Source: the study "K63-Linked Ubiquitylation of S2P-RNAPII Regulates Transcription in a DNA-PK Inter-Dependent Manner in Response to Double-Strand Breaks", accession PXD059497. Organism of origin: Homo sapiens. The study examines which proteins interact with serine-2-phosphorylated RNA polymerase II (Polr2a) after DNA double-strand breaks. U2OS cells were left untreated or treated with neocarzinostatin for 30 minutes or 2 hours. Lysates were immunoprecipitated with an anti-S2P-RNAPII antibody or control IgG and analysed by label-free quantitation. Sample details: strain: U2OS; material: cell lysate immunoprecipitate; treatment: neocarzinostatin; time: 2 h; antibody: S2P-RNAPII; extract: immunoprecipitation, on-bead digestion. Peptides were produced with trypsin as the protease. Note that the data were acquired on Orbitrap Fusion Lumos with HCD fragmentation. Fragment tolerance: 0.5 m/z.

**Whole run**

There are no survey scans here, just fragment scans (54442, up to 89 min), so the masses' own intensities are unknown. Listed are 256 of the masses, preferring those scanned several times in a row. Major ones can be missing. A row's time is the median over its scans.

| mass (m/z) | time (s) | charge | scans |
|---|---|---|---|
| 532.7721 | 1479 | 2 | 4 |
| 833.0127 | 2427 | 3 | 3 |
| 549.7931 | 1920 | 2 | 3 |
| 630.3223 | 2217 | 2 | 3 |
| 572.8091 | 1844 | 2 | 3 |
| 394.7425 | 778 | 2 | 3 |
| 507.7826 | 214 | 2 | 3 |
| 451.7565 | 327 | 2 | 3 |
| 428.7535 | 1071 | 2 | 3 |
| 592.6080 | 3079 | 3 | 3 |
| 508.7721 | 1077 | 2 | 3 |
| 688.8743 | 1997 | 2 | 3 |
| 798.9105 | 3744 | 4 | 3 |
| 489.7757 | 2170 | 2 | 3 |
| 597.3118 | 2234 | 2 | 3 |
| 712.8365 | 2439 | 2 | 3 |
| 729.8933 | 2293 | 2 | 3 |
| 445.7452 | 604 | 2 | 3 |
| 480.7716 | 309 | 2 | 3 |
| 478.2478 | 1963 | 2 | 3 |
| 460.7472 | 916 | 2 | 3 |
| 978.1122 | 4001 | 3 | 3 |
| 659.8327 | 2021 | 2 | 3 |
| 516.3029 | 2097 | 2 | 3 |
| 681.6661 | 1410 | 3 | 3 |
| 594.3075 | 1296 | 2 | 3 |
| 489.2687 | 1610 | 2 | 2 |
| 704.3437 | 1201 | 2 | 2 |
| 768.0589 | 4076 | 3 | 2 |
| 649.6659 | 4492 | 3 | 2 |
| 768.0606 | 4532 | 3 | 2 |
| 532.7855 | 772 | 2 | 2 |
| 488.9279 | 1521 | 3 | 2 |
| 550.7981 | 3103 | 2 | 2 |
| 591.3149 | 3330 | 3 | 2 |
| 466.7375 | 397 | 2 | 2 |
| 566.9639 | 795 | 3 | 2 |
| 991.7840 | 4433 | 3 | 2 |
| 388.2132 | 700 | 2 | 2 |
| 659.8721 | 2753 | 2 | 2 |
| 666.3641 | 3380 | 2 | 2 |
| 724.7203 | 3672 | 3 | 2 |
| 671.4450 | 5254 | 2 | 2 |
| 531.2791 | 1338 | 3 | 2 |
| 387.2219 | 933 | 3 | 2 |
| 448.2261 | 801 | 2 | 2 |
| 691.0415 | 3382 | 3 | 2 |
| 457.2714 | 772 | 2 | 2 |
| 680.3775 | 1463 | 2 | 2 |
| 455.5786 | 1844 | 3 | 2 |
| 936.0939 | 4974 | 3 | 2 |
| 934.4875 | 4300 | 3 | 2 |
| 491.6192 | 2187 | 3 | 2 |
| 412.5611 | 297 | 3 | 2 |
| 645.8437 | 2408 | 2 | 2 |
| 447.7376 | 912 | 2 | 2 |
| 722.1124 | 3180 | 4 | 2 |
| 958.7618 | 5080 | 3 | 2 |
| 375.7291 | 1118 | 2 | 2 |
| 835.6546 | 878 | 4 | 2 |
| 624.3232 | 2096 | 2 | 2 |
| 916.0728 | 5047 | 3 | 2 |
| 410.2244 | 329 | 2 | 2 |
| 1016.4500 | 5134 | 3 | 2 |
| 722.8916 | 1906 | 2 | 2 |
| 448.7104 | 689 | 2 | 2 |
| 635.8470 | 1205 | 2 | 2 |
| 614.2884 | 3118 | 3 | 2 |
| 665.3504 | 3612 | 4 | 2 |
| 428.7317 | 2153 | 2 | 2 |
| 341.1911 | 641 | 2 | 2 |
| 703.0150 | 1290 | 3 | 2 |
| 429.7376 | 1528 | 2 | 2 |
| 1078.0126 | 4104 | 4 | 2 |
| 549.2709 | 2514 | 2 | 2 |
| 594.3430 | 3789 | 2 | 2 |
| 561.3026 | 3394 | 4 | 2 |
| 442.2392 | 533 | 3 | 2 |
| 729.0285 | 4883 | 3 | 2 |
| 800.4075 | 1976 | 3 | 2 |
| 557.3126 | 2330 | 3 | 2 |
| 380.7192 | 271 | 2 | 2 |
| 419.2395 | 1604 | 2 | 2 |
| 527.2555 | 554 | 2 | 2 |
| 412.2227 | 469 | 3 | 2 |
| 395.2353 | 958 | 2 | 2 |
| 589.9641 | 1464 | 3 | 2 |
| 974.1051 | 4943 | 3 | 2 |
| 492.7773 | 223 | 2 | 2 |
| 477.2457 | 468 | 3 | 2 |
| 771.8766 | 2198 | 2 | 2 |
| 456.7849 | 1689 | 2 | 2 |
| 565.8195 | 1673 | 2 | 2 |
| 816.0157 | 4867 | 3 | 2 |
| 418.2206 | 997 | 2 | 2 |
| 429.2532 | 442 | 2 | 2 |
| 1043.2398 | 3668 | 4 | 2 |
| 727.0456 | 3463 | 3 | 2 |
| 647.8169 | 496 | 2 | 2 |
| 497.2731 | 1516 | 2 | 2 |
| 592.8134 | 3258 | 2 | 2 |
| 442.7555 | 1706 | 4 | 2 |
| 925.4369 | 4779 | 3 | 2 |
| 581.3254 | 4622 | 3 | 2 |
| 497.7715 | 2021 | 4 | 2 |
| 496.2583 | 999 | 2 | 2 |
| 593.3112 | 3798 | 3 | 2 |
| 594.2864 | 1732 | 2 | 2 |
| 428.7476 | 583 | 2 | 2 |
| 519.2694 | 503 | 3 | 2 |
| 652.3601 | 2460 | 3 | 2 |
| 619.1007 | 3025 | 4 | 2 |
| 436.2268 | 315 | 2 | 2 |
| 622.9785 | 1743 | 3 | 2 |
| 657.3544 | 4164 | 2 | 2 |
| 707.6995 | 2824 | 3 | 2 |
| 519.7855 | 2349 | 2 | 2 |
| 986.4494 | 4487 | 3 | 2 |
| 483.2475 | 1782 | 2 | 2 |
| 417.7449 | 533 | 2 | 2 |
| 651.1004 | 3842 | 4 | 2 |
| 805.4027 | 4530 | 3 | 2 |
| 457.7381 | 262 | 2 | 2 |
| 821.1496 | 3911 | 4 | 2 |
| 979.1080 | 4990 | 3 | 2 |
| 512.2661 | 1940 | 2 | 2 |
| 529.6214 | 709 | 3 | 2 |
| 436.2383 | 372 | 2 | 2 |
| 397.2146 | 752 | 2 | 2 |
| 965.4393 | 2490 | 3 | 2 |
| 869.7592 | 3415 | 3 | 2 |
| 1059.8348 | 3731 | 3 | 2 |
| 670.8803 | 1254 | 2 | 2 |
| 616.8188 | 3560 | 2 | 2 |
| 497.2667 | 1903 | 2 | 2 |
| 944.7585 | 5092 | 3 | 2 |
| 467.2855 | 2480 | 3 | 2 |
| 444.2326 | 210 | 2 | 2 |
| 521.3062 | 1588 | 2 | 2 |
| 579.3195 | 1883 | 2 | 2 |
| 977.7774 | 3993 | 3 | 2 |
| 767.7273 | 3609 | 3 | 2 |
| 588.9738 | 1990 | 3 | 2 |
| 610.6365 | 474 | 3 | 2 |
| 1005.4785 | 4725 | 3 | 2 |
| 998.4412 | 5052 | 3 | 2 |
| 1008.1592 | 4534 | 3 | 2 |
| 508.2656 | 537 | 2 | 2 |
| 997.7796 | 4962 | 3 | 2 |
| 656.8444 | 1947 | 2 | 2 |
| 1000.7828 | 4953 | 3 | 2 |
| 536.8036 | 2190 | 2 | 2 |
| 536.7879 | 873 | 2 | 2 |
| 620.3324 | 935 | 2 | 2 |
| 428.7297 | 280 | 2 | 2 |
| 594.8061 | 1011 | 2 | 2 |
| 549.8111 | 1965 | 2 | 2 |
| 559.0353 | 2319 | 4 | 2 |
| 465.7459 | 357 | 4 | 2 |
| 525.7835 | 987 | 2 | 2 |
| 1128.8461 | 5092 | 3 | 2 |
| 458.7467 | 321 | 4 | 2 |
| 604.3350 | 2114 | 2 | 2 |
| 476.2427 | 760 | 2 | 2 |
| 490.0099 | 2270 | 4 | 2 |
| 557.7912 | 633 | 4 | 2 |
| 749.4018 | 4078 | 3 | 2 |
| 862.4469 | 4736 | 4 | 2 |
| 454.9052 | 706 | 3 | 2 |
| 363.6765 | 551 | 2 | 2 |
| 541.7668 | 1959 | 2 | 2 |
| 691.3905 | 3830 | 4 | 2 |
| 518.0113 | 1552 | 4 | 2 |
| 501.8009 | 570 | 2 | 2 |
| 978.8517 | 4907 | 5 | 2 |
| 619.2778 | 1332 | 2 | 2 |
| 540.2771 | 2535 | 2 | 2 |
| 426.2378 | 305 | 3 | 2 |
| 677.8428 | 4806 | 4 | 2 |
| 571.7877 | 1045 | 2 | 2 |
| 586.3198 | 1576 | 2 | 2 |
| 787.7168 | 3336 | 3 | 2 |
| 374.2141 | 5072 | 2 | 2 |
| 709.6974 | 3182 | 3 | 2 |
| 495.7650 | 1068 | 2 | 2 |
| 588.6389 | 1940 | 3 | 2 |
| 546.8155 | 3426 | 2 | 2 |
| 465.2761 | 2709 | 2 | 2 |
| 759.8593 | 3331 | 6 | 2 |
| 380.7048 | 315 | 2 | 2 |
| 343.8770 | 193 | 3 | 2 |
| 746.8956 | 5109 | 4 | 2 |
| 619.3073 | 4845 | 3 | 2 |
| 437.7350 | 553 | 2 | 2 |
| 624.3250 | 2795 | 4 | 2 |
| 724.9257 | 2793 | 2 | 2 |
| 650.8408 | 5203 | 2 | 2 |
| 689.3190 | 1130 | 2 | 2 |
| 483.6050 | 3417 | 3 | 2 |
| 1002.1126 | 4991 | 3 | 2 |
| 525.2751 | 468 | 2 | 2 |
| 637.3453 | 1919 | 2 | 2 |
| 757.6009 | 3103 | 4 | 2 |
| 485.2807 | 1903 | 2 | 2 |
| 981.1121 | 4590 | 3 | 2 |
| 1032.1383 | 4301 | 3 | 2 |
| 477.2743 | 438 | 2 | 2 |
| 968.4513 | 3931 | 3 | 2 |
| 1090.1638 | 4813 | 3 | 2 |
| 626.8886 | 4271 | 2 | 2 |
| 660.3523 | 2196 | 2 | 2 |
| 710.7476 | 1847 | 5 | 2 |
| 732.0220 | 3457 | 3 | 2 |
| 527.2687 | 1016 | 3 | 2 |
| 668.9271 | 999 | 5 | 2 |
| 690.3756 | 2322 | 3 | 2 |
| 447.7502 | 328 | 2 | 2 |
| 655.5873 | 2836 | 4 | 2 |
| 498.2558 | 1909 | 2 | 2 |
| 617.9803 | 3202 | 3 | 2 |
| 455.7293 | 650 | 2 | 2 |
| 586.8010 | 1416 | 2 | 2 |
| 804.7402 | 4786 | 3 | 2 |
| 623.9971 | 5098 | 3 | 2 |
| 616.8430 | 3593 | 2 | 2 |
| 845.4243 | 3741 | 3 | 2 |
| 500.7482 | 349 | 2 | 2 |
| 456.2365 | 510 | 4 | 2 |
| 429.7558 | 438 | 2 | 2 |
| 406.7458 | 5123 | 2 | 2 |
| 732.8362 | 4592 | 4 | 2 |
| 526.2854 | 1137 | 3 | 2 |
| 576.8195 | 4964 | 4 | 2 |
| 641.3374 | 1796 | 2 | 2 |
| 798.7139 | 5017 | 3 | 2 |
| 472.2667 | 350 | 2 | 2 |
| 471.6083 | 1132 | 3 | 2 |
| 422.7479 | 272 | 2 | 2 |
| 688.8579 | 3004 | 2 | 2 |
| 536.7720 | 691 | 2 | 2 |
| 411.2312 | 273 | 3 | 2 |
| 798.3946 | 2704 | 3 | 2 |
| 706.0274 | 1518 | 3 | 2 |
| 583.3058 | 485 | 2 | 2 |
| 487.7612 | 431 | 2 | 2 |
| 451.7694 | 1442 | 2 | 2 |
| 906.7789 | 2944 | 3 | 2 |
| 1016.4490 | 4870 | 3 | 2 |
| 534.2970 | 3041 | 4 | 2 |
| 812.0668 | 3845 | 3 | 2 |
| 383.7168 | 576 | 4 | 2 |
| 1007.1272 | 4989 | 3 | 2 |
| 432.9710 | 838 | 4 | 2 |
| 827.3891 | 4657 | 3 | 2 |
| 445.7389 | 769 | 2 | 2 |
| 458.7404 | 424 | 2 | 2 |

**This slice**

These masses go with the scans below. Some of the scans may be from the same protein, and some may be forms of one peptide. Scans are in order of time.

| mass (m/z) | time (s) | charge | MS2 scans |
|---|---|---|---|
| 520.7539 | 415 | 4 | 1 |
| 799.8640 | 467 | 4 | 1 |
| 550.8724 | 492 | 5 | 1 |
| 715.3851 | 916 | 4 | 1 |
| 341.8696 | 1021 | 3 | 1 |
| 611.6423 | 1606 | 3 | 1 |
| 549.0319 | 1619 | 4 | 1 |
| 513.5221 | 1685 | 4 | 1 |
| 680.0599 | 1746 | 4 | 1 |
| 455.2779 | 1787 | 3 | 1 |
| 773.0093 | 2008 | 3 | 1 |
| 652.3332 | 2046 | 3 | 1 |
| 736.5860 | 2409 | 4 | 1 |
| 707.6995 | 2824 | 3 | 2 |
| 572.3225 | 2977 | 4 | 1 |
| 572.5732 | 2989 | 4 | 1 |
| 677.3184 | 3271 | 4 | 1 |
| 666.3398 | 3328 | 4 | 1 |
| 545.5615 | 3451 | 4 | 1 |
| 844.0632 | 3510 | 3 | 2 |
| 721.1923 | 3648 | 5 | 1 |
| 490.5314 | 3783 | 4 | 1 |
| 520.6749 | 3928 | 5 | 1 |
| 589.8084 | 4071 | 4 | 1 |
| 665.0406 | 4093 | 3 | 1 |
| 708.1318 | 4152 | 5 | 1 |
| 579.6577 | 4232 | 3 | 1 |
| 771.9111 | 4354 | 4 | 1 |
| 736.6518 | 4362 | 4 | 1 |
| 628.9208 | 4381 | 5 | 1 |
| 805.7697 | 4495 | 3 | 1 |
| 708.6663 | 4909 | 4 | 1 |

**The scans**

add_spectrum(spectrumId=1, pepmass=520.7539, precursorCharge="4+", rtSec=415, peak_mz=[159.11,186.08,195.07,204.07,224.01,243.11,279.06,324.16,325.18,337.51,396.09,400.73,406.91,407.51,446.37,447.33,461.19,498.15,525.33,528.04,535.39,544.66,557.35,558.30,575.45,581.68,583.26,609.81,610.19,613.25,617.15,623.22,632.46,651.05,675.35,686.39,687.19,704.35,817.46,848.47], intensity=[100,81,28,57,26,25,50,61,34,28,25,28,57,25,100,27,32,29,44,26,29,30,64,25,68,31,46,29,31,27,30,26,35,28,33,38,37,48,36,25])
Peaks accounted for:
m/z 159.11: W immonium
m/z 195.07: y4++
m/z 204.07: y2
m/z 324.16: b2
m/z 446.37: y5
m/z 447.33: y5 isotope
m/z 461.19: b3
m/z 575.45: y6
m/z 617.15: y12++
m/z 623.22: b10-H2O++
m/z 632.46: b10++
m/z 704.35: y7
m/z 817.46: y8
m/z 848.47: b6
Peptide: WHHEEEKMGVLEEGGKGK 0.99
From: G patch domain-containing protein 4 (GPATCH4, Q5T3I0)

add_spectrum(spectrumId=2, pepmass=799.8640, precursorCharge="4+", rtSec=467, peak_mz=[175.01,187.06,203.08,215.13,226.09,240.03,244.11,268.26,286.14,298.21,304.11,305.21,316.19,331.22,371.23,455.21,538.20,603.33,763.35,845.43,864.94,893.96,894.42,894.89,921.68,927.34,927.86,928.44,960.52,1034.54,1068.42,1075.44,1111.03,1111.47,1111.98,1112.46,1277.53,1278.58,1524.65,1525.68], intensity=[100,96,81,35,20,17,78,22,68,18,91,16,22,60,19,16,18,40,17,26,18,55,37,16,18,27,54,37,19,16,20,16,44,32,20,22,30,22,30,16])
Peaks accounted for:
m/z 175.01: a2
m/z 203.08: b2
m/z 226.09: y2-H2O
m/z 244.11: y2
m/z 286.14: b3-H2O
m/z 304.11: b3
m/z 331.22: y3
m/z 538.20: y10++
m/z 603.33: y6
m/z 845.43: y8
m/z 864.94: y24+++
m/z 893.96: y25+++
m/z 921.68: y26-H2O+++ or y26-NH3+++
m/z 960.52: y9 or b18++
m/z 1075.44: y10
m/z 1111.03: y20++
m/z 1277.53: y12
m/z 1278.58: y12 isotope
m/z 1524.65: y14
Peptide: MATLTSGGEKPNKDLESC[Carbamidomethyl]SDDDNQGSKSPK 0.90
From: G patch domain-containing protein 4 (GPATCH4, Q5T3I0)

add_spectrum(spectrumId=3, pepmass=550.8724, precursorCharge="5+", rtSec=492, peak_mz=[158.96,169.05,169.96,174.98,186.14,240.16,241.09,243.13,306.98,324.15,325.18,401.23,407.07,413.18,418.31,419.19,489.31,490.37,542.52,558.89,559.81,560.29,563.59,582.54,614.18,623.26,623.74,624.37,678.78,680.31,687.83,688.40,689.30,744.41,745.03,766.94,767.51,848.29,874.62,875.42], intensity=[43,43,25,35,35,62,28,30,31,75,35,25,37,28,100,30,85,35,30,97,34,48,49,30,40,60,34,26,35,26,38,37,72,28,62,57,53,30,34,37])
Peaks accounted for:
m/z 158.96: W immonium
m/z 174.98: y1
m/z 324.15: b2
m/z 401.23: y4-NH3
m/z 418.31: y4
m/z 419.19: y4 isotope
m/z 489.31: y5
m/z 490.37: y5 isotope
m/z 558.89: y12++
m/z 560.29: y6
m/z 582.54: b9++
m/z 623.26: y13++
m/z 687.83: y14++
m/z 689.30: y7
m/z 744.41: y15++ or b12-H2O++
m/z 848.29: b6
Peptide: WHHEEEKMGVLEEGGKGKEAAGSVR 0.99
From: G patch domain-containing protein 4 (GPATCH4, Q5T3I0)

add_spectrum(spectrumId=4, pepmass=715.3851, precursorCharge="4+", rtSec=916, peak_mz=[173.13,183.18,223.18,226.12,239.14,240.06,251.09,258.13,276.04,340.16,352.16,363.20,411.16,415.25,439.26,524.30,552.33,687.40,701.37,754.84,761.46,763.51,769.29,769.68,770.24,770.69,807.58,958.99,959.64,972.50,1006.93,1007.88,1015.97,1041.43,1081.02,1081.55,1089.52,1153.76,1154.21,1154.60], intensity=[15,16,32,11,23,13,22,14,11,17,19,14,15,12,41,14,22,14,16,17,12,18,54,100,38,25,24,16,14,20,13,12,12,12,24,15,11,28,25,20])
Peaks accounted for:
m/z 173.13: a2
m/z 183.18: b2-H2O
m/z 258.13: y2-H2O
m/z 276.04: y2
m/z 363.20: y3
m/z 439.26: b4
m/z 524.30: a5
m/z 552.33: b5
m/z 701.37: y13++
m/z 761.46: b21+++
m/z 769.68: y21+++
m/z 1041.43: y19++
m/z 1089.52: y10
m/z 1153.76: y21++
Peptide: VTTHIPQTPVRPETPNRTPSATLSEK isolated at M+1 0.90
From: Transcription initiation factor TFIID subunit 3 (TAF3, Q5VWG9)

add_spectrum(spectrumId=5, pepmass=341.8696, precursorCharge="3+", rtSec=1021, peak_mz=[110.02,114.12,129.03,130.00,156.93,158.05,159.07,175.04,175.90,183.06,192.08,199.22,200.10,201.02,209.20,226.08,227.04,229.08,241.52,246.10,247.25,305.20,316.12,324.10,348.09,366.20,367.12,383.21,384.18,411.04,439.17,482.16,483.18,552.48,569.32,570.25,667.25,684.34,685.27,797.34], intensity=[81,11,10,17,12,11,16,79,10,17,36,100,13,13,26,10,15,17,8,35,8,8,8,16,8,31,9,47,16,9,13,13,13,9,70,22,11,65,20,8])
Peaks accounted for:
m/z 110.02: H immonium
m/z 175.04: y1
m/z 192.08: y3++
m/z 199.22: a2
m/z 209.20: b2-H2O
m/z 227.04: b2
m/z 229.08: y2-NH3 or y6+++
m/z 241.52: y4++
m/z 246.10: y2
m/z 383.21: y3
m/z 384.18: y3 isotope
m/z 482.16: y4
m/z 569.32: y5
m/z 570.25: y5 isotope
m/z 667.25: y6-NH3
m/z 684.34: y6
m/z 685.27: y6 isotope
m/z 797.34: y7
Peptide: LLIDSVHAR 0.99
From: Mediator of RNA polymerase II transcription subunit 14 (MED14, O60244)

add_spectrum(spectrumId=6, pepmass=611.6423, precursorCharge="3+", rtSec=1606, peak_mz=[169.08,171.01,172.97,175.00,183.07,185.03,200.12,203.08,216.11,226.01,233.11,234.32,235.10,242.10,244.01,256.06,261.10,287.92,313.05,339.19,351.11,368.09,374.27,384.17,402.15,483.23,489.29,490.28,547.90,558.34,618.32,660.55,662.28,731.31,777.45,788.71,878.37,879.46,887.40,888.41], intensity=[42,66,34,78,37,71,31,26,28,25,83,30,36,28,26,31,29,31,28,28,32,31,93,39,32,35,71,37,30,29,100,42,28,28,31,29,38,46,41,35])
Peaks accounted for:
m/z 171.01: b2
m/z 175.00: y1
m/z 313.05: b7++
m/z 374.27: y3
m/z 489.29: y4
m/z 618.32: y5
m/z 731.31: y6
m/z 788.71: y14++
m/z 878.37: y7
Peptide: GLSPAQADSQFLEN[Deamidated]AKR 0.98
From: Band 4.1-like protein 2 (EPB41L2, O43491)

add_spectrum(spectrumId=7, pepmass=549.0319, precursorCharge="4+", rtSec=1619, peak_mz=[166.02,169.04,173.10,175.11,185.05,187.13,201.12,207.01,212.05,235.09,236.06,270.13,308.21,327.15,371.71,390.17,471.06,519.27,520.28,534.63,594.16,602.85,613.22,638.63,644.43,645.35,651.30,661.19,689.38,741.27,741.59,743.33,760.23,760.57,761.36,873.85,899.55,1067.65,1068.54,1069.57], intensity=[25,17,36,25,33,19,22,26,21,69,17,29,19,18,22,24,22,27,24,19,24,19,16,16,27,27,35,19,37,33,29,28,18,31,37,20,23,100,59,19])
Peaks accounted for:
m/z 175.11: y1
m/z 534.63: y10++
m/z 602.85: y11++
m/z 644.43: y5
m/z 651.30: y12++
m/z 689.38: y19+++
m/z 741.27: y6
m/z 743.33: b7-H2O
m/z 761.36: b7
m/z 899.55: y8
m/z 1067.65: y10
m/z 1068.54: y10 isotope
Peptide: QTLSSIMMPHPASAPFGHKR 0.99
From: Mediator of RNA polymerase II transcription subunit 17 (MED17, Q9NVC6)

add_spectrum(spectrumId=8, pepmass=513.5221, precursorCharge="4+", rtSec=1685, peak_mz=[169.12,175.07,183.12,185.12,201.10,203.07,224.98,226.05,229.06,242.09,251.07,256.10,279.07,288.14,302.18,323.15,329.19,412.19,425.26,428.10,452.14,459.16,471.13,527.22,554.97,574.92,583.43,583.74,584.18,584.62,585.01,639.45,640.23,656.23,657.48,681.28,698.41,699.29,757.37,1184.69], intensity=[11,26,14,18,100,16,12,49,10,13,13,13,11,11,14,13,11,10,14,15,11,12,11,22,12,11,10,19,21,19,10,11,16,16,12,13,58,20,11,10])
Peaks accounted for:
m/z 175.07: y1
m/z 201.10: a2
m/z 229.06: b2
m/z 288.14: y2
m/z 425.26: y3
m/z 452.14: b12+++
m/z 656.23: b6
m/z 681.28: y5-NH3
m/z 698.41: y5 or y11++
Peptide: DLPKSDVLQDNKWSHLR 0.90
From: Mediator of RNA polymerase II transcription subunit 17 (MED17, Q9NVC6)

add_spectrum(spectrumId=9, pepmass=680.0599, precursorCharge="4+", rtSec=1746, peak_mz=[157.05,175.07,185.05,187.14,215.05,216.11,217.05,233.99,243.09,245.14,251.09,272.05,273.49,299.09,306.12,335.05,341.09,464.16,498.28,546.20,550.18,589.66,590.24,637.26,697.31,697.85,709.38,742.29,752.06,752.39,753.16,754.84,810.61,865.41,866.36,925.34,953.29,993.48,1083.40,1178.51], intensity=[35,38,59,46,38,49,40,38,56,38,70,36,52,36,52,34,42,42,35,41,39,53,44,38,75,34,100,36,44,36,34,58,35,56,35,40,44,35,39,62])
Peaks accounted for:
m/z 157.05: y1-H2O
m/z 175.07: y1
m/z 233.99: a2
m/z 335.05: y2
m/z 464.16: y3
m/z 546.20: b4
m/z 697.31: y11++
m/z 709.38: b5
m/z 752.39: y5
m/z 865.41: y6
m/z 866.36: y6 isotope
m/z 993.48: y7
m/z 1178.51: y9
Peptide: C[Carbamidomethyl]TQRYPFEELSQGQQLC[Carbamidomethyl]KEC[Carbamidomethyl]R 0.99
From: Protein FAM76B (FAM76B, Q5HYJ3)

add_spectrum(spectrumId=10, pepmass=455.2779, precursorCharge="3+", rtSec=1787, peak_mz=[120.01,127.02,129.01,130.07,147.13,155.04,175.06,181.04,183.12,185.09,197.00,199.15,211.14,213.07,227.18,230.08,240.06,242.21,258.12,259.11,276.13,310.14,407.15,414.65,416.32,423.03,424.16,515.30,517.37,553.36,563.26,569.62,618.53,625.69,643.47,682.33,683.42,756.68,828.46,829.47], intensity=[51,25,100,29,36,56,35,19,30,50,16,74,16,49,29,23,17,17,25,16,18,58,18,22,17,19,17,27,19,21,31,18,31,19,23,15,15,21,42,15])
Peaks accounted for:
m/z 147.13: y1
m/z 199.15: a2
m/z 227.18: b2
m/z 258.12: y2-H2O
m/z 276.13: y2
m/z 414.65: y7++
m/z 517.37: y4
m/z 569.62: y10++
m/z 618.53: y5
m/z 828.46: y7
m/z 829.47: y7 isotope
Peptide: IIPPDPITKIEK 0.99
From: Mediator of RNA polymerase II transcription subunit 14 (MED14, O60244)

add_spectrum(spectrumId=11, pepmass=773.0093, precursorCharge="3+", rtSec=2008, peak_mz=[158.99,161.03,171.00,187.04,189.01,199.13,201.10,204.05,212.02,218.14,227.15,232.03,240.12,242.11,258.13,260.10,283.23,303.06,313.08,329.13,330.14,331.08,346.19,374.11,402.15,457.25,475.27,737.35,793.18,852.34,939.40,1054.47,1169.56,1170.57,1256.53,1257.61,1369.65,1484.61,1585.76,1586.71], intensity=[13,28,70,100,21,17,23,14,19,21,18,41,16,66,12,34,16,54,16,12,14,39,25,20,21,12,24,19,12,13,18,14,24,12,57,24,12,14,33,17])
Peaks accounted for:
m/z 161.03: a2
m/z 171.00: b2-H2O
m/z 189.01: b2
m/z 201.10: y2-NH3
m/z 218.14: y2
m/z 232.03: a3
m/z 242.11: b3-H2O
m/z 260.10: b3
m/z 313.08: b4-H2O
m/z 329.13: y3-NH3
m/z 331.08: b4
m/z 346.19: y3
m/z 374.11: a5
m/z 402.15: b5
m/z 457.25: y4-H2O or y12+++
m/z 475.27: y4
m/z 737.35: y6
m/z 793.18: y14++
m/z 852.34: y7
m/z 939.40: y8
m/z 1054.47: y9
m/z 1169.56: y10
m/z 1170.57: y10 isotope
m/z 1256.53: y11
m/z 1257.61: y11 isotope
m/z 1369.65: y12
m/z 1484.61: y13
m/z 1585.76: y14
m/z 1586.71: y14 isotope
Peptide: TSAAAC[Carbamidomethyl]AVTDLSDDSDFDEKAK 0.99
From: Something about silencing protein 10 (UTP3, Q9NQZ2)

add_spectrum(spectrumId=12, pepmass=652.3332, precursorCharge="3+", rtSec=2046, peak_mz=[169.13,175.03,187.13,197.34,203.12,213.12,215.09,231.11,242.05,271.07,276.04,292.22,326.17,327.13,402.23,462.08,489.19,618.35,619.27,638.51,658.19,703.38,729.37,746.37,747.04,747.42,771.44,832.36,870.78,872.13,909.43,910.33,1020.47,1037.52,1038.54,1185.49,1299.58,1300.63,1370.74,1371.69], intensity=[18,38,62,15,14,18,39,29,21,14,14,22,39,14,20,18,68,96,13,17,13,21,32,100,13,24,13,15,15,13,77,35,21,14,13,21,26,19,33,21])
Peaks accounted for:
m/z 175.03: y1
m/z 187.13: a2
m/z 215.09: b2
m/z 271.07: y2-NH3
m/z 326.17: b3-H2O
m/z 402.23: y3
m/z 489.19: y4
m/z 618.35: y5
m/z 619.27: y5 isotope
m/z 729.37: y6-NH3
m/z 746.37: y6
m/z 771.44: b7
m/z 870.78: y14++
m/z 909.43: y7
m/z 910.33: y7 isotope
m/z 1020.47: y8-NH3
m/z 1037.52: y8
m/z 1299.58: y10
m/z 1300.63: y10 isotope
m/z 1370.74: y11
m/z 1371.69: y11 isotope
Peptide: LTELKADFQYQESNLR 0.99
From: Protein FAM76B (FAM76B, Q5HYJ3)

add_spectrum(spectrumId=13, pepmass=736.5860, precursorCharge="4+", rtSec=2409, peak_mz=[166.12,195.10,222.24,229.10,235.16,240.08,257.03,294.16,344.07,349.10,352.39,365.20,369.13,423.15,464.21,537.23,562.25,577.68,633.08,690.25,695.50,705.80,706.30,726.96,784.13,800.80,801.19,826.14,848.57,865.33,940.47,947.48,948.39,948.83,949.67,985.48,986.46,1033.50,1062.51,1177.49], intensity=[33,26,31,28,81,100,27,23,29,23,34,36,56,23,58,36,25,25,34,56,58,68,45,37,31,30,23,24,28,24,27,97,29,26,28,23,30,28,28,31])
Peaks accounted for:
m/z 229.10: a2
m/z 257.03: b2
m/z 294.16: y2
m/z 365.20: y3
m/z 369.13: b3-NH3 or y7++
m/z 537.23: y5
m/z 705.80: y13++
m/z 940.47: b8-NH3
m/z 947.48: y9
m/z 948.39: y9 isotope
m/z 1062.51: y10
Peptide: QQEVETELKM[Oxidation]WDPHNDPNAQGDAFK 0.85; alternatively something else 0.15
From: U1 small nuclear ribonucleoprotein 70 kDa (SNRNP70, P08621)

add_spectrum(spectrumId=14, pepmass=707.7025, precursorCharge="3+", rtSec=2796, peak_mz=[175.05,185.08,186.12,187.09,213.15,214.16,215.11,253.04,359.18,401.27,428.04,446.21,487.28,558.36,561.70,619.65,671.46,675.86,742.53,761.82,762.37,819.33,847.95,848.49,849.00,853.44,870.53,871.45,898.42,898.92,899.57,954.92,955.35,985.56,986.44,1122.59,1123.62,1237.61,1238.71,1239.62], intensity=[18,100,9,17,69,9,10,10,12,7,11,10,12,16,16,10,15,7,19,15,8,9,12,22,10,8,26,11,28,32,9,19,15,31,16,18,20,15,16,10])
Peaks accounted for:
m/z 175.05: y1
m/z 185.08: a2
m/z 213.15: b2
m/z 359.18: y3
m/z 487.28: y4
m/z 558.36: y5
m/z 561.70: y10++
m/z 619.65: y11++
m/z 671.46: y6
m/z 675.86: y12++
m/z 742.53: y7
m/z 761.82: y14++
m/z 819.33: y15++
m/z 847.95: y16++
m/z 853.44: y8-NH3
m/z 870.53: y8
m/z 871.45: y8 isotope
m/z 898.92: y17++
m/z 954.92: y18++
m/z 985.56: y9
m/z 986.44: y9 isotope
m/z 1122.59: y10
m/z 1237.61: y11
Peptide: IVITGDGDIDHDQALAQAIR 0.99
From: Band 4.1-like protein 2 (EPB41L2, O43491)

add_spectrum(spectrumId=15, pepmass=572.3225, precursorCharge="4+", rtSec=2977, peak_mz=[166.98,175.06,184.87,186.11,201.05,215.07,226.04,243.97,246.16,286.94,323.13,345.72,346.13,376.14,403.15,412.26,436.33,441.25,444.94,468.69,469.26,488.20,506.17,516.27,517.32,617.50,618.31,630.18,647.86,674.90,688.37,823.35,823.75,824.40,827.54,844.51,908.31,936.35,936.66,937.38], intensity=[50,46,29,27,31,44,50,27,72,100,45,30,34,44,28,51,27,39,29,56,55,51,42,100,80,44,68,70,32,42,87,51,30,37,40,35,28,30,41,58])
Peaks accounted for:
m/z 175.06: y1
m/z 346.13: y3
m/z 403.15: b7-H2O++
m/z 412.26: b7++
m/z 468.69: b8++
m/z 506.17: b4
m/z 516.27: y5
m/z 617.50: y6
m/z 630.18: b11++
m/z 647.86: b18+++
m/z 823.35: b7
m/z 844.51: y8
m/z 936.66: b8
Peptide: HRLVTTDLPPQLANLTVANGR 0.99
From: Mediator of RNA polymerase II transcription subunit 14 (MED14, O60244)

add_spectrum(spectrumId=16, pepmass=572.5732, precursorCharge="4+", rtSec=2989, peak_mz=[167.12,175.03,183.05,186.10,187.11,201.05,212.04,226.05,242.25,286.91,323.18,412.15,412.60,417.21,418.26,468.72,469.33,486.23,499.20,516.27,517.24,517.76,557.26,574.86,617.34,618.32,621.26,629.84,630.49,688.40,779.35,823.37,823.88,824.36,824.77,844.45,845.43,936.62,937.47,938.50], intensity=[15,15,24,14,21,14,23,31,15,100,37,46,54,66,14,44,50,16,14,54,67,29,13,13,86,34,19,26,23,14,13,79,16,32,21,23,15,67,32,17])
Peaks accounted for:
m/z 175.03: y1
m/z 412.15: b7++
m/z 417.21: y4
m/z 418.26: y4 isotope
m/z 468.72: b8++
m/z 499.20: y5-NH3
m/z 516.27: y5
m/z 517.24: b9++
m/z 617.34: y6
m/z 618.32: y6 isotope
m/z 629.84: b11++
m/z 779.35: b14++
m/z 823.37: b7
m/z 844.45: y8
m/z 845.43: y8 isotope
m/z 936.62: b8
m/z 937.47: b8 isotope
Peptide: HRLVTTDLPPQLANLTVANGR isolated at M+1 0.99
From: Mediator of RNA polymerase II transcription subunit 14 (MED14, O60244)

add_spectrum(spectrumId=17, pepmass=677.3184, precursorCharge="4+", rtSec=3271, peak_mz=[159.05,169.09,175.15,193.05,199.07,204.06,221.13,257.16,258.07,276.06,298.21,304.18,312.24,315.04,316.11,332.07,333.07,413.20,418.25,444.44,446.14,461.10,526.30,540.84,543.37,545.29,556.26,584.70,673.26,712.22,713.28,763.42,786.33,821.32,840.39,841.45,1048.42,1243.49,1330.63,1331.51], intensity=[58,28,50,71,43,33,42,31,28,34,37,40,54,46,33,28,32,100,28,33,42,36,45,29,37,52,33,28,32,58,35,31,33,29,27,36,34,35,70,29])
Peaks accounted for:
m/z 276.06: y2
m/z 315.04: b3
m/z 413.20: y3
m/z 444.44: y12+++
m/z 526.30: y4
m/z 584.70: y10-H2O++
m/z 673.26: b7
m/z 712.22: y6
m/z 713.28: y6 isotope
m/z 786.33: b8
m/z 821.32: y23-H2O+++ or y23-NH3+++
m/z 840.39: y15++
m/z 841.45: y7
m/z 1243.49: y11
m/z 1330.63: y12
m/z 1331.51: y12 isotope
Peptide: VQSGMGLILQGYESGSEEEGEIHEK 0.90
From: Serine/threonine-protein kinase PRP4 homolog (PRP4K, Q13523)

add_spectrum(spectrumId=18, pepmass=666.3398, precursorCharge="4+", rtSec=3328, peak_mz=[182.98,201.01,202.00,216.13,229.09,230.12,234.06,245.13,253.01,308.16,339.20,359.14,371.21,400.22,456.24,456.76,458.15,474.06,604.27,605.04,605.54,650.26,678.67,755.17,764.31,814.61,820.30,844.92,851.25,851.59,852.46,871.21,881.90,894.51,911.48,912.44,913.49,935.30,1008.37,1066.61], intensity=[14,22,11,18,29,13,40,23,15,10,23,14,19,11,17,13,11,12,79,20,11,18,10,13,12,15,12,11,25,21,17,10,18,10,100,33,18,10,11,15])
Peaks accounted for:
m/z 201.01: a2
m/z 216.13: y2-H2O
m/z 229.09: b2
m/z 234.06: y2
m/z 359.14: y7++
m/z 456.24: y9++
m/z 604.27: y6
m/z 881.90: y16++
m/z 911.48: y9
m/z 912.44: y9 isotope
Peptide: IDENDVSKPLQIFHDPPLPASDSK 0.90
From: Mediator of RNA polymerase II transcription subunit 14 (MED14, O60244)

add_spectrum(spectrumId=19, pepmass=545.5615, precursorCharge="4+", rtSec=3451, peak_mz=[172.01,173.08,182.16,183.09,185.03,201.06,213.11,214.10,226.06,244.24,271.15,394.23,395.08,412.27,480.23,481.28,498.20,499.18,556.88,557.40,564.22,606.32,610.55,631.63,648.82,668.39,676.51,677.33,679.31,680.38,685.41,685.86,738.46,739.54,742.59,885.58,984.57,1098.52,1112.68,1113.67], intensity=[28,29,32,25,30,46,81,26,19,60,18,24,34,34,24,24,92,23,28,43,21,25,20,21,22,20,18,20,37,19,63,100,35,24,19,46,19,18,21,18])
Peaks accounted for:
m/z 172.01: a2
m/z 182.16: b2-H2O
m/z 226.06: y2-H2O
m/z 244.24: y2
m/z 394.23: b4-H2O
m/z 412.27: b4
m/z 556.88: y9++
m/z 564.22: b6-H2O
m/z 606.32: y10++
m/z 610.55: y5
m/z 676.51: y12-H2O++
m/z 679.31: b7-H2O
m/z 680.38: b7-H2O isotope
m/z 685.86: y12++
m/z 738.46: y6
m/z 885.58: y7
m/z 1112.68: y9
m/z 1113.67: y9 isotope
Peptide: QAPDIGDLGTVNLFKRPLPK 0.90
From: Mediator of RNA polymerase II transcription subunit 17 (MED17, Q9NVC6)

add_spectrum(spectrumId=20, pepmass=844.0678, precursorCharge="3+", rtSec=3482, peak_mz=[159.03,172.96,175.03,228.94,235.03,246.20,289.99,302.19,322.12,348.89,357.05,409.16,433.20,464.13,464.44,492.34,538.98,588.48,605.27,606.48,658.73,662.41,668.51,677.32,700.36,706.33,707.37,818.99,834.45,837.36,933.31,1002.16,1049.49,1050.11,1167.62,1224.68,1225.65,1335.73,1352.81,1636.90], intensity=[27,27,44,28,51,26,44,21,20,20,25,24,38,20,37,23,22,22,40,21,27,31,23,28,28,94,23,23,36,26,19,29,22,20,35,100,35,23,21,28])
Peaks accounted for:
m/z 159.03: W immonium
m/z 172.96: y3++
m/z 175.03: y1
m/z 228.94: y2-NH3
m/z 246.20: y2
m/z 289.99: a2
m/z 409.16: y11+++
m/z 433.20: b3
m/z 492.34: y4
m/z 605.27: y5
m/z 677.32: y12++
m/z 700.36: y19+++
m/z 706.33: y6
m/z 707.37: y6 isotope
m/z 834.45: y7
m/z 1049.49: y19++
m/z 1167.62: y10
m/z 1224.68: y11
m/z 1225.65: y11 isotope
m/z 1335.73: y12-NH3
m/z 1352.81: y12
Peptide: MWDPHNDPNAQGDAFKTLFVAR 0.99
From: U1 small nuclear ribonucleoprotein 70 kDa (SNRNP70, P08621)

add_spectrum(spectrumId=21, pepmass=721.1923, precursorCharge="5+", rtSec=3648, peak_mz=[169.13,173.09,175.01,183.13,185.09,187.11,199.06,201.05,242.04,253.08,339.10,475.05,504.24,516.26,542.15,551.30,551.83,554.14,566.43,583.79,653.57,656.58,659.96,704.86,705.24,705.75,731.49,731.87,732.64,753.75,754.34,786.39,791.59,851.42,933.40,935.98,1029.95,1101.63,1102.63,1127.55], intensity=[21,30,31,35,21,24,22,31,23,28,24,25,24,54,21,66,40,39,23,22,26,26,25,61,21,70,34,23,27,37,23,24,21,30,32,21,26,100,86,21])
Peaks accounted for:
m/z 173.09: a2
m/z 175.01: y1
m/z 183.13: b2-H2O
m/z 201.05: b2
m/z 516.26: y4
m/z 551.30: y10++
m/z 656.58: y12++
m/z 704.86: y13++
m/z 731.49: y6
m/z 731.87: b19+++
m/z 753.75: y20+++
m/z 933.40: y8
m/z 1101.63: y10
m/z 1102.63: y10 isotope
m/z 1127.55: b10
Peptide: VTIKIDENDVSKPLQIFHDPPLPASDSKLVER isolated at M+1 0.90
From: Mediator of RNA polymerase II transcription subunit 14 (MED14, O60244)

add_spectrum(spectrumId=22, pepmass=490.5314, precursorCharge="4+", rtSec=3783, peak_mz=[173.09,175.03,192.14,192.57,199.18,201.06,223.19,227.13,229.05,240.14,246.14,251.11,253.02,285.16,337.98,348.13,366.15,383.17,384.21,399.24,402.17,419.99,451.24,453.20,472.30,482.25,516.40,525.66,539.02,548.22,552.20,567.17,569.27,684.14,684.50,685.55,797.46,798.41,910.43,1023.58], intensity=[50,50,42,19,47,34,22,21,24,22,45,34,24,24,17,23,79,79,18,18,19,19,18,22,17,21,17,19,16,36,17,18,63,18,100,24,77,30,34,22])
Compared with scan 5, this peptide measures about 935.51 Da heavier. The peaks in common include that scan's y1, y2, y3, y3++, y4, y5 and y6.
Peaks accounted for:
m/z 175.03: y1
m/z 192.14: y3++
m/z 201.06: a2
m/z 229.05: b2
m/z 240.14: b4++
m/z 246.14: y2
m/z 285.16: y5++
m/z 348.13: b3-H2O
m/z 366.15: b3
m/z 383.17: y3
m/z 384.21: y3 isotope
m/z 399.24: y7++
m/z 451.24: a4
m/z 482.25: y4
m/z 516.40: b9-H2O++
m/z 548.22: b5-H2O
m/z 552.20: y5-NH3
m/z 569.27: y5
m/z 684.50: y6
m/z 685.55: y6 isotope
m/z 797.46: y7 or y14++
m/z 910.43: y8
m/z 1023.58: y9
Peptide: IDHLSIEKLLIDSVHAR 0.99
From: Mediator of RNA polymerase II transcription subunit 14 (MED14, O60244)

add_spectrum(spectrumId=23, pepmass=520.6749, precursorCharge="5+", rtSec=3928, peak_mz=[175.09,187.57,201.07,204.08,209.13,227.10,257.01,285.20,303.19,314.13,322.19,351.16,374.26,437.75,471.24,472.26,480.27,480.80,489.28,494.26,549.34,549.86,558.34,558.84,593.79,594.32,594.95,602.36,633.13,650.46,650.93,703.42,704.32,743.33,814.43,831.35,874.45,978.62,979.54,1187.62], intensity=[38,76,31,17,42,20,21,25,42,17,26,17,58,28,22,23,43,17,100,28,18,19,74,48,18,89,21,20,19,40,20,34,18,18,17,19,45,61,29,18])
Peaks accounted for:
m/z 175.09: y1
m/z 187.57: y3++
m/z 227.10: b2-NH3
m/z 285.20: y2-H2O
m/z 303.19: y2
m/z 374.26: y3
m/z 437.75: b7++
m/z 471.24: y4-H2O
m/z 472.26: y4-NH3 or b12+++
m/z 489.28: y4
m/z 494.26: b8++
m/z 558.34: y9++
m/z 593.79: y10++
m/z 602.36: y5
m/z 633.13: b16+++
m/z 650.46: y11++
m/z 703.42: y6
m/z 704.32: y6 isotope
m/z 814.43: y7-NH3
m/z 831.35: y7
m/z 874.45: b7
m/z 978.62: y8
m/z 979.54: y8 isotope
m/z 1187.62: b10
Peptide: SRKEEEDLEALIAHFQTLDAKR 0.99
From: Kelch domain-containing protein 4 (KLHDC4, Q8TBB5)

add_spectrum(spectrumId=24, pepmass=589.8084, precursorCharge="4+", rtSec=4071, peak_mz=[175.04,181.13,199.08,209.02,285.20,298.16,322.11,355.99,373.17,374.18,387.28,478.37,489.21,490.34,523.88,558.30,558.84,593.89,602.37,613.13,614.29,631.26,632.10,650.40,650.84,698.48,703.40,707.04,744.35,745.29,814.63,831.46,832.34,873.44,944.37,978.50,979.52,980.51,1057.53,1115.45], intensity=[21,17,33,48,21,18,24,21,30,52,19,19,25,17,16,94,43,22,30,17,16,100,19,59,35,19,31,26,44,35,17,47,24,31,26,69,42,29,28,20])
Compared with scan 23, the neutral mass is about 243.13 Da lighter. The peaks in common include scan 23's y4, y5, y6, y7, y8, y9++, y10++ and y11++. Moved by the same mass, divided by the ion's charge: scan 23's b7 to 631.26 (b5 here), b8++ to 373.17 (b6++ here), b10 to 944.37 (b8 here).
Peaks accounted for:
m/z 175.04: y1
m/z 285.20: y2-H2O
m/z 373.17: b6++
m/z 374.18: y3
m/z 387.28: b3
m/z 489.21: y4
m/z 558.30: y9++
m/z 593.89: y10++
m/z 602.37: y5
m/z 631.26: b5
m/z 632.10: b5 isotope
m/z 650.40: y11++
m/z 703.40: y6
m/z 707.04: y12++
m/z 744.35: b6
m/z 831.46: y7
m/z 832.34: y7 isotope
m/z 873.44: b7
m/z 944.37: b8
m/z 978.50: y8
m/z 979.52: y8 isotope
m/z 1057.53: b9
m/z 1115.45: y9
Peptide: KEEEDLEALIAHFQTLDAKR 0.99
From: Kelch domain-containing protein 4 (KLHDC4, Q8TBB5)

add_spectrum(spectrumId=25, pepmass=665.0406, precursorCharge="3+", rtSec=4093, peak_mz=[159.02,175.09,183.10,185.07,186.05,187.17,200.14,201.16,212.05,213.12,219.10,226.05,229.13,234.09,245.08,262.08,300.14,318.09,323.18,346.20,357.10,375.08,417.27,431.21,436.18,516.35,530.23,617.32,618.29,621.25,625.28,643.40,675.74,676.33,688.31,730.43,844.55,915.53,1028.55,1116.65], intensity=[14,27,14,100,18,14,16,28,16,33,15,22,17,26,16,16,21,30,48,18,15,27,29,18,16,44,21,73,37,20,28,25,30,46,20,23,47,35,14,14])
Relative to scan 15, the neutral mass is about 293.16 Da lighter. The peaks in common include that scan's y1, y3, y5, y6 and y8. Shifted by that mass: scan 15's b4 to 213.12 (b2 here), b7 to 530.23 (b5 here), b8 to 643.40 (b6 here).
Peaks accounted for:
m/z 175.09: y1
m/z 185.07: a2
m/z 213.12: b2
m/z 346.20: y3
m/z 417.27: y4
m/z 516.35: y5
m/z 530.23: b5
m/z 617.32: y6
m/z 618.29: y6 isotope
m/z 625.28: b6-H2O
m/z 643.40: b6
m/z 676.33: y13++
m/z 730.43: y7
m/z 844.55: y8
m/z 915.53: y9
m/z 1028.55: y10
Peptide: LVTTDLPPQLANLTVANGR 0.99
From: Mediator of RNA polymerase II transcription subunit 14 (MED14, O60244)

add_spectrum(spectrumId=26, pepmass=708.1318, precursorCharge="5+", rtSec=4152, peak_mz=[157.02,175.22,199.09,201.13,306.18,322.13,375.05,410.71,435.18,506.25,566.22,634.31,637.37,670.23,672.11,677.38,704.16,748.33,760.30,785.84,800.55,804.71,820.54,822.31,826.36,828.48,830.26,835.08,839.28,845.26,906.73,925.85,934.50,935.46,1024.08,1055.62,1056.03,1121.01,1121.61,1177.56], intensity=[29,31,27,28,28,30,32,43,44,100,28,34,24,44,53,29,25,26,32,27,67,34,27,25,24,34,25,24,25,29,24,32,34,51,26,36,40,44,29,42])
Peaks accounted for:
m/z 157.02: y1-H2O or a2
m/z 175.22: y1
m/z 306.18: y2
m/z 322.13: b3
m/z 410.71: y7++
m/z 435.18: y3
m/z 506.25: y4
m/z 566.22: b5
m/z 634.31: y5
m/z 637.37: b6
m/z 704.16: y17+++
m/z 748.33: b7-H2O
m/z 820.54: y7
m/z 826.36: b14-H2O++
m/z 828.48: y20+++
m/z 906.73: b22+++
m/z 934.50: y15++
m/z 935.46: y8
m/z 1055.62: y17++
m/z 1121.01: y18++
m/z 1177.56: y10
Peptide: LAHEDAEC[Carbamidomethyl]EKLMELYERLEELDADKAEMR 0.99
From: ATP-binding cassette sub-family F member 2 (ABCF2, Q9UG63)

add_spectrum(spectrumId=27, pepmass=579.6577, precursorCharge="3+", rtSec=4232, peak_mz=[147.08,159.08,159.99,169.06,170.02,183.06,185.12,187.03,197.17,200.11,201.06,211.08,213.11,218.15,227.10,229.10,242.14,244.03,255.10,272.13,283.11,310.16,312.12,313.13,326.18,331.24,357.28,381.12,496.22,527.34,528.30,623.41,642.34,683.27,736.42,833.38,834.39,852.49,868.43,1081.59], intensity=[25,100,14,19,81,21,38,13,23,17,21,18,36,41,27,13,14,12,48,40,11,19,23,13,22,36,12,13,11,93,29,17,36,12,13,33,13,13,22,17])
Peaks accounted for:
m/z 147.08: y1
m/z 159.08: W immonium
m/z 200.11: y2-H2O
m/z 201.06: y2-NH3
m/z 218.15: y2
m/z 272.13: a2
m/z 331.24: y3
m/z 527.34: y5
m/z 642.34: y6
m/z 852.49: y8
m/z 868.43: b7-NH3
m/z 1081.59: y10
Peptide: WLDLKDNPLDPVLAK 0.99
From: Leucine-rich repeat-containing protein 59 (LRRC59, Q96AG4)

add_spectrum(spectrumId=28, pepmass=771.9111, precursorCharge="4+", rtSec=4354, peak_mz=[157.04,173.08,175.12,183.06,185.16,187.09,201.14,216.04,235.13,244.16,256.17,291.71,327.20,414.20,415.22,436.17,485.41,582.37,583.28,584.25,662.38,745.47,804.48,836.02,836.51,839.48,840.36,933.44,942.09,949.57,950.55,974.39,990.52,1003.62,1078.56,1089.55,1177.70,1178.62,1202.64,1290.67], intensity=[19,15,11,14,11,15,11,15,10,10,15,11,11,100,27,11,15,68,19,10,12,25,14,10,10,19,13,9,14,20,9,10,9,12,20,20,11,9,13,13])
Peaks accounted for:
m/z 157.04: b2
m/z 256.17: b3
m/z 291.71: y6++
m/z 327.20: b4
m/z 414.20: y4
m/z 415.22: y4 isotope
m/z 485.41: y5
m/z 582.37: y6
m/z 583.28: y6 isotope
m/z 745.47: y7
m/z 839.48: b9
m/z 840.36: b9 isotope
m/z 949.57: y9
m/z 950.55: y9 isotope
m/z 1003.62: b19++
m/z 1078.56: y10
m/z 1089.55: b11
m/z 1177.70: y11
m/z 1178.62: y11 isotope
m/z 1202.64: b12
m/z 1290.67: y12
Peptide: GVVAIRDGAYSLFDNSKLVEGFYPAPGLK isolated at M+1 0.98
From: Mediator of RNA polymerase II transcription subunit 14 (MED14, O60244)

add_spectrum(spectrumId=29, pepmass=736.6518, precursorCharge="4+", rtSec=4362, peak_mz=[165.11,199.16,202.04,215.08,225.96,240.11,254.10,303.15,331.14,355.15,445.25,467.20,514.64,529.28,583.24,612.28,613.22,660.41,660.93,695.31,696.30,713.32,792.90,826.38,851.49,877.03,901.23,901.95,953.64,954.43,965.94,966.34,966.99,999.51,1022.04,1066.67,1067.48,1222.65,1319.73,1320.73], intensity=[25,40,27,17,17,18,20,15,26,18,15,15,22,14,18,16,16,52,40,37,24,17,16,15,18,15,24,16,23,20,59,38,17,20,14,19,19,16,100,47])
Peaks accounted for:
m/z 199.16: a2
m/z 331.14: y3
m/z 355.15: b3
m/z 529.28: y5-H2O
m/z 612.28: b5
m/z 660.41: y12++
m/z 695.31: b6-H2O
m/z 713.32: b6
m/z 826.38: b7
m/z 953.64: y8
m/z 1066.67: y9
m/z 1067.48: b9
m/z 1222.65: y11
m/z 1319.73: y12
m/z 1320.73: y12 isotope
Peptide: IIQQETLQLINSNEPGVIMFKTDALK 0.99
From: Mediator of RNA polymerase II transcription subunit 14 (MED14, O60244)

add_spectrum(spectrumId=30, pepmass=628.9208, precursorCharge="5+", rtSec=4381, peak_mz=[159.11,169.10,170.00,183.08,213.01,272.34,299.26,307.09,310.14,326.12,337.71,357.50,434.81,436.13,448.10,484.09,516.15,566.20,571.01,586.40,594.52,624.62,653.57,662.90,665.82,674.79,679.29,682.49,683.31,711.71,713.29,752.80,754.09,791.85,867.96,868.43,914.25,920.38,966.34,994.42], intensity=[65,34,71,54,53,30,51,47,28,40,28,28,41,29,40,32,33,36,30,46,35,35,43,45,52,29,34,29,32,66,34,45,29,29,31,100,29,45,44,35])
Peaks accounted for:
m/z 159.11: W immonium
m/z 307.09: y2
m/z 752.80: y20+++
m/z 867.96: y15++
m/z 920.38: y7
m/z 966.34: y17++
Peptide: WLDLKDNPLDPVLAKVAGDC[Carbamidomethyl]LDEKQC[Carbamidomethyl]K 0.90
From: Leucine-rich repeat-containing protein 59 (LRRC59, Q96AG4)

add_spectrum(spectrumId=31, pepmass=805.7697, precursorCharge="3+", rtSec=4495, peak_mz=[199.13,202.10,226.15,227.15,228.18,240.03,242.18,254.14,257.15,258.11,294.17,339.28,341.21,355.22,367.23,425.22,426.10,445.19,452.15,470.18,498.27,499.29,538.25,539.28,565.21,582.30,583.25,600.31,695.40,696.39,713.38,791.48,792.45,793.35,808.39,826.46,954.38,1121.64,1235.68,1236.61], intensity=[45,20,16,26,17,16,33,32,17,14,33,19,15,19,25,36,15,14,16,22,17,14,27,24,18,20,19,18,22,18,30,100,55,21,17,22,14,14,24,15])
Against scan 29, the neutral mass is about 528.29 Da lighter. Recurring here: scan 29's b3, b6 and b7. Shifted by that mass: that scan's y8 to 425.22 (y3 here), y9 to 538.25 (y4 here), y12 to 791.48 (y7 here).
Peaks accounted for:
m/z 199.13: a2
m/z 227.15: b2
m/z 242.18: b4++
m/z 294.17: y2
m/z 355.22: b3
m/z 425.22: y3
m/z 538.25: y4
m/z 695.40: b6-H2O
m/z 713.38: b6
m/z 791.48: y7
m/z 792.45: y7 isotope
m/z 808.39: b7-H2O
m/z 826.46: b7
m/z 954.38: b8
m/z 1121.64: y10
m/z 1235.68: y11
m/z 1236.61: y11 isotope
Peptide: IIQQETLQLINSNEPGVIMFK 0.99
From: Mediator of RNA polymerase II transcription subunit 14 (MED14, O60244)

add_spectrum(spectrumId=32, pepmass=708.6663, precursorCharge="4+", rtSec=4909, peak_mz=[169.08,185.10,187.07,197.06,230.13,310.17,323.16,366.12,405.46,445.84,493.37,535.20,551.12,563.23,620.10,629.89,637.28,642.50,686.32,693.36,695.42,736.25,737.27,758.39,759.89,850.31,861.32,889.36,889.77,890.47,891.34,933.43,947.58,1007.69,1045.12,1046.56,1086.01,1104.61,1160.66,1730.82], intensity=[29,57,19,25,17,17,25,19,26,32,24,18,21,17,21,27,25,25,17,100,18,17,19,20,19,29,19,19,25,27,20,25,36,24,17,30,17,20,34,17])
Peaks accounted for: none
Peptide: unidentified

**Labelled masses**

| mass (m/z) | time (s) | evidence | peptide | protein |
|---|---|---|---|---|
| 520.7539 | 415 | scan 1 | WHHEEEKMGVLEEGGKGK | GPATCH4 |
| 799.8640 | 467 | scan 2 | MATLTSGGEKPNKDLESC[Carbamidomethyl]SDDDNQGSKSPK | GPATCH4 |
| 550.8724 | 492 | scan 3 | WHHEEEKMGVLEEGGKGKEAAGSVR | GPATCH4 |
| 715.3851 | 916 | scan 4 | VTTHIPQTPVRPETPNRTPSATLSEK isolated at M+1 | TAF3 |
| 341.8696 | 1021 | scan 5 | LLIDSVHAR | MED14 |
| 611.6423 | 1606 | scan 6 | GLSPAQADSQFLEN[Deamidated]AKR | EPB41L2 |
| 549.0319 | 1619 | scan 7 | QTLSSIMMPHPASAPFGHKR | MED17 |
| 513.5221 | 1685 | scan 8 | DLPKSDVLQDNKWSHLR | MED17 |
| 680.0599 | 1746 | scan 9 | C[Carbamidomethyl]TQRYPFEELSQGQQLC[Carbamidomethyl]KEC[Carbamidomethyl]R | FAM76B |
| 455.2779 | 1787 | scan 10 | IIPPDPITKIEK | MED14 |
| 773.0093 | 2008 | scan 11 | TSAAAC[Carbamidomethyl]AVTDLSDDSDFDEKAK | UTP3 |
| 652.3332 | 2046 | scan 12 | LTELKADFQYQESNLR | FAM76B |
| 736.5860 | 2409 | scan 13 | QQEVETELKM[Oxidation]WDPHNDPNAQGDAFK | SNRNP70 |
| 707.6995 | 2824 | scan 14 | IVITGDGDIDHDQALAQAIR | EPB41L2 |
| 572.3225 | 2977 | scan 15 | HRLVTTDLPPQLANLTVANGR | MED14 |
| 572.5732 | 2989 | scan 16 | HRLVTTDLPPQLANLTVANGR isolated at M+1 | MED14 |
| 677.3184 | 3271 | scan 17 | VQSGMGLILQGYESGSEEEGEIHEK | PRP4K |
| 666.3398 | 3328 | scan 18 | IDENDVSKPLQIFHDPPLPASDSK | MED14 |
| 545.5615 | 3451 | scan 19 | QAPDIGDLGTVNLFKRPLPK | MED17 |
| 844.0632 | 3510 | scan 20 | MWDPHNDPNAQGDAFKTLFVAR | SNRNP70 |
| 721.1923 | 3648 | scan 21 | VTIKIDENDVSKPLQIFHDPPLPASDSKLVER isolated at M+1 | MED14 |
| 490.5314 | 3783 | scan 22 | IDHLSIEKLLIDSVHAR | MED14 |
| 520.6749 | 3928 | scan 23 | SRKEEEDLEALIAHFQTLDAKR | KLHDC4 |
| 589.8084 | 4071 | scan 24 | KEEEDLEALIAHFQTLDAKR | KLHDC4 |
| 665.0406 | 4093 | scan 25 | LVTTDLPPQLANLTVANGR | MED14 |
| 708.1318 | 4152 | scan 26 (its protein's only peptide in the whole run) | LAHEDAEC[Carbamidomethyl]EKLMELYERLEELDADKAEMR | ABCF2 (rests on one peptide) |
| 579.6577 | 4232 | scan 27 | WLDLKDNPLDPVLAK | LRRC59 |
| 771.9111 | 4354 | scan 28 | GVVAIRDGAYSLFDNSKLVEGFYPAPGLK isolated at M+1 | MED14 |
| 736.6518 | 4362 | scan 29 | IIQQETLQLINSNEPGVIMFKTDALK | MED14 |
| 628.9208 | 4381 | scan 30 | WLDLKDNPLDPVLAKVAGDC[Carbamidomethyl]LDEKQC[Carbamidomethyl]K | LRRC59 |
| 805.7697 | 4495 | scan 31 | IIQQETLQLINSNEPGVIMFK | MED14 |
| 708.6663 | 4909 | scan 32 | no label | - |

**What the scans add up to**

- Scans 1, 2 and 3: 3 peptides of G patch domain-containing protein 4 (GPATCH4, Q5T3I0). These scans cover residues 112-141 and 296-320 of its 446 residues.
- Scans 5, 10, 15, 16, 18, 21, 22, 25, 28, 29 and 31: 10 peptides of Mediator of RNA polymerase II transcription subunit 14 (MED14, O60244). These scans cover residues 177-188, 201-221, 357-388, 392-408, 932-960 and 1223-1248 of its 1454 residues.
- Scans 6 and 14: 2 peptides of Band 4.1-like protein 2 (EPB41L2, O43491). These scans cover residues 384-400 and 958-977 of its 1005 residues.
- Scans 7, 8 and 19: 3 peptides of Mediator of RNA polymerase II transcription subunit 17 (MED17, Q9NVC6). These scans cover residues 264-283, 385-404 and 603-619 of its 651 residues.
- Scans 9 and 12: 2 peptides of Protein FAM76B (FAM76B, Q5HYJ3). These scans cover residues 12-32 and 277-292 of its 339 residues.
- Scans 13 and 20: 2 peptides of U1 small nuclear ribonucleoprotein 70 kDa (SNRNP70, P08621). These scans cover residues 79-109 of its 437 residues.
- Scans 23 and 24: 2 peptides of Kelch domain-containing protein 4 (KLHDC4, Q8TBB5). These scans cover residues 29-50 of its 520 residues.
- Scans 27 and 30: 2 peptides of Leucine-rich repeat-containing protein 59 (LRRC59, Q96AG4). These scans cover residues 112-138 of its 307 residues.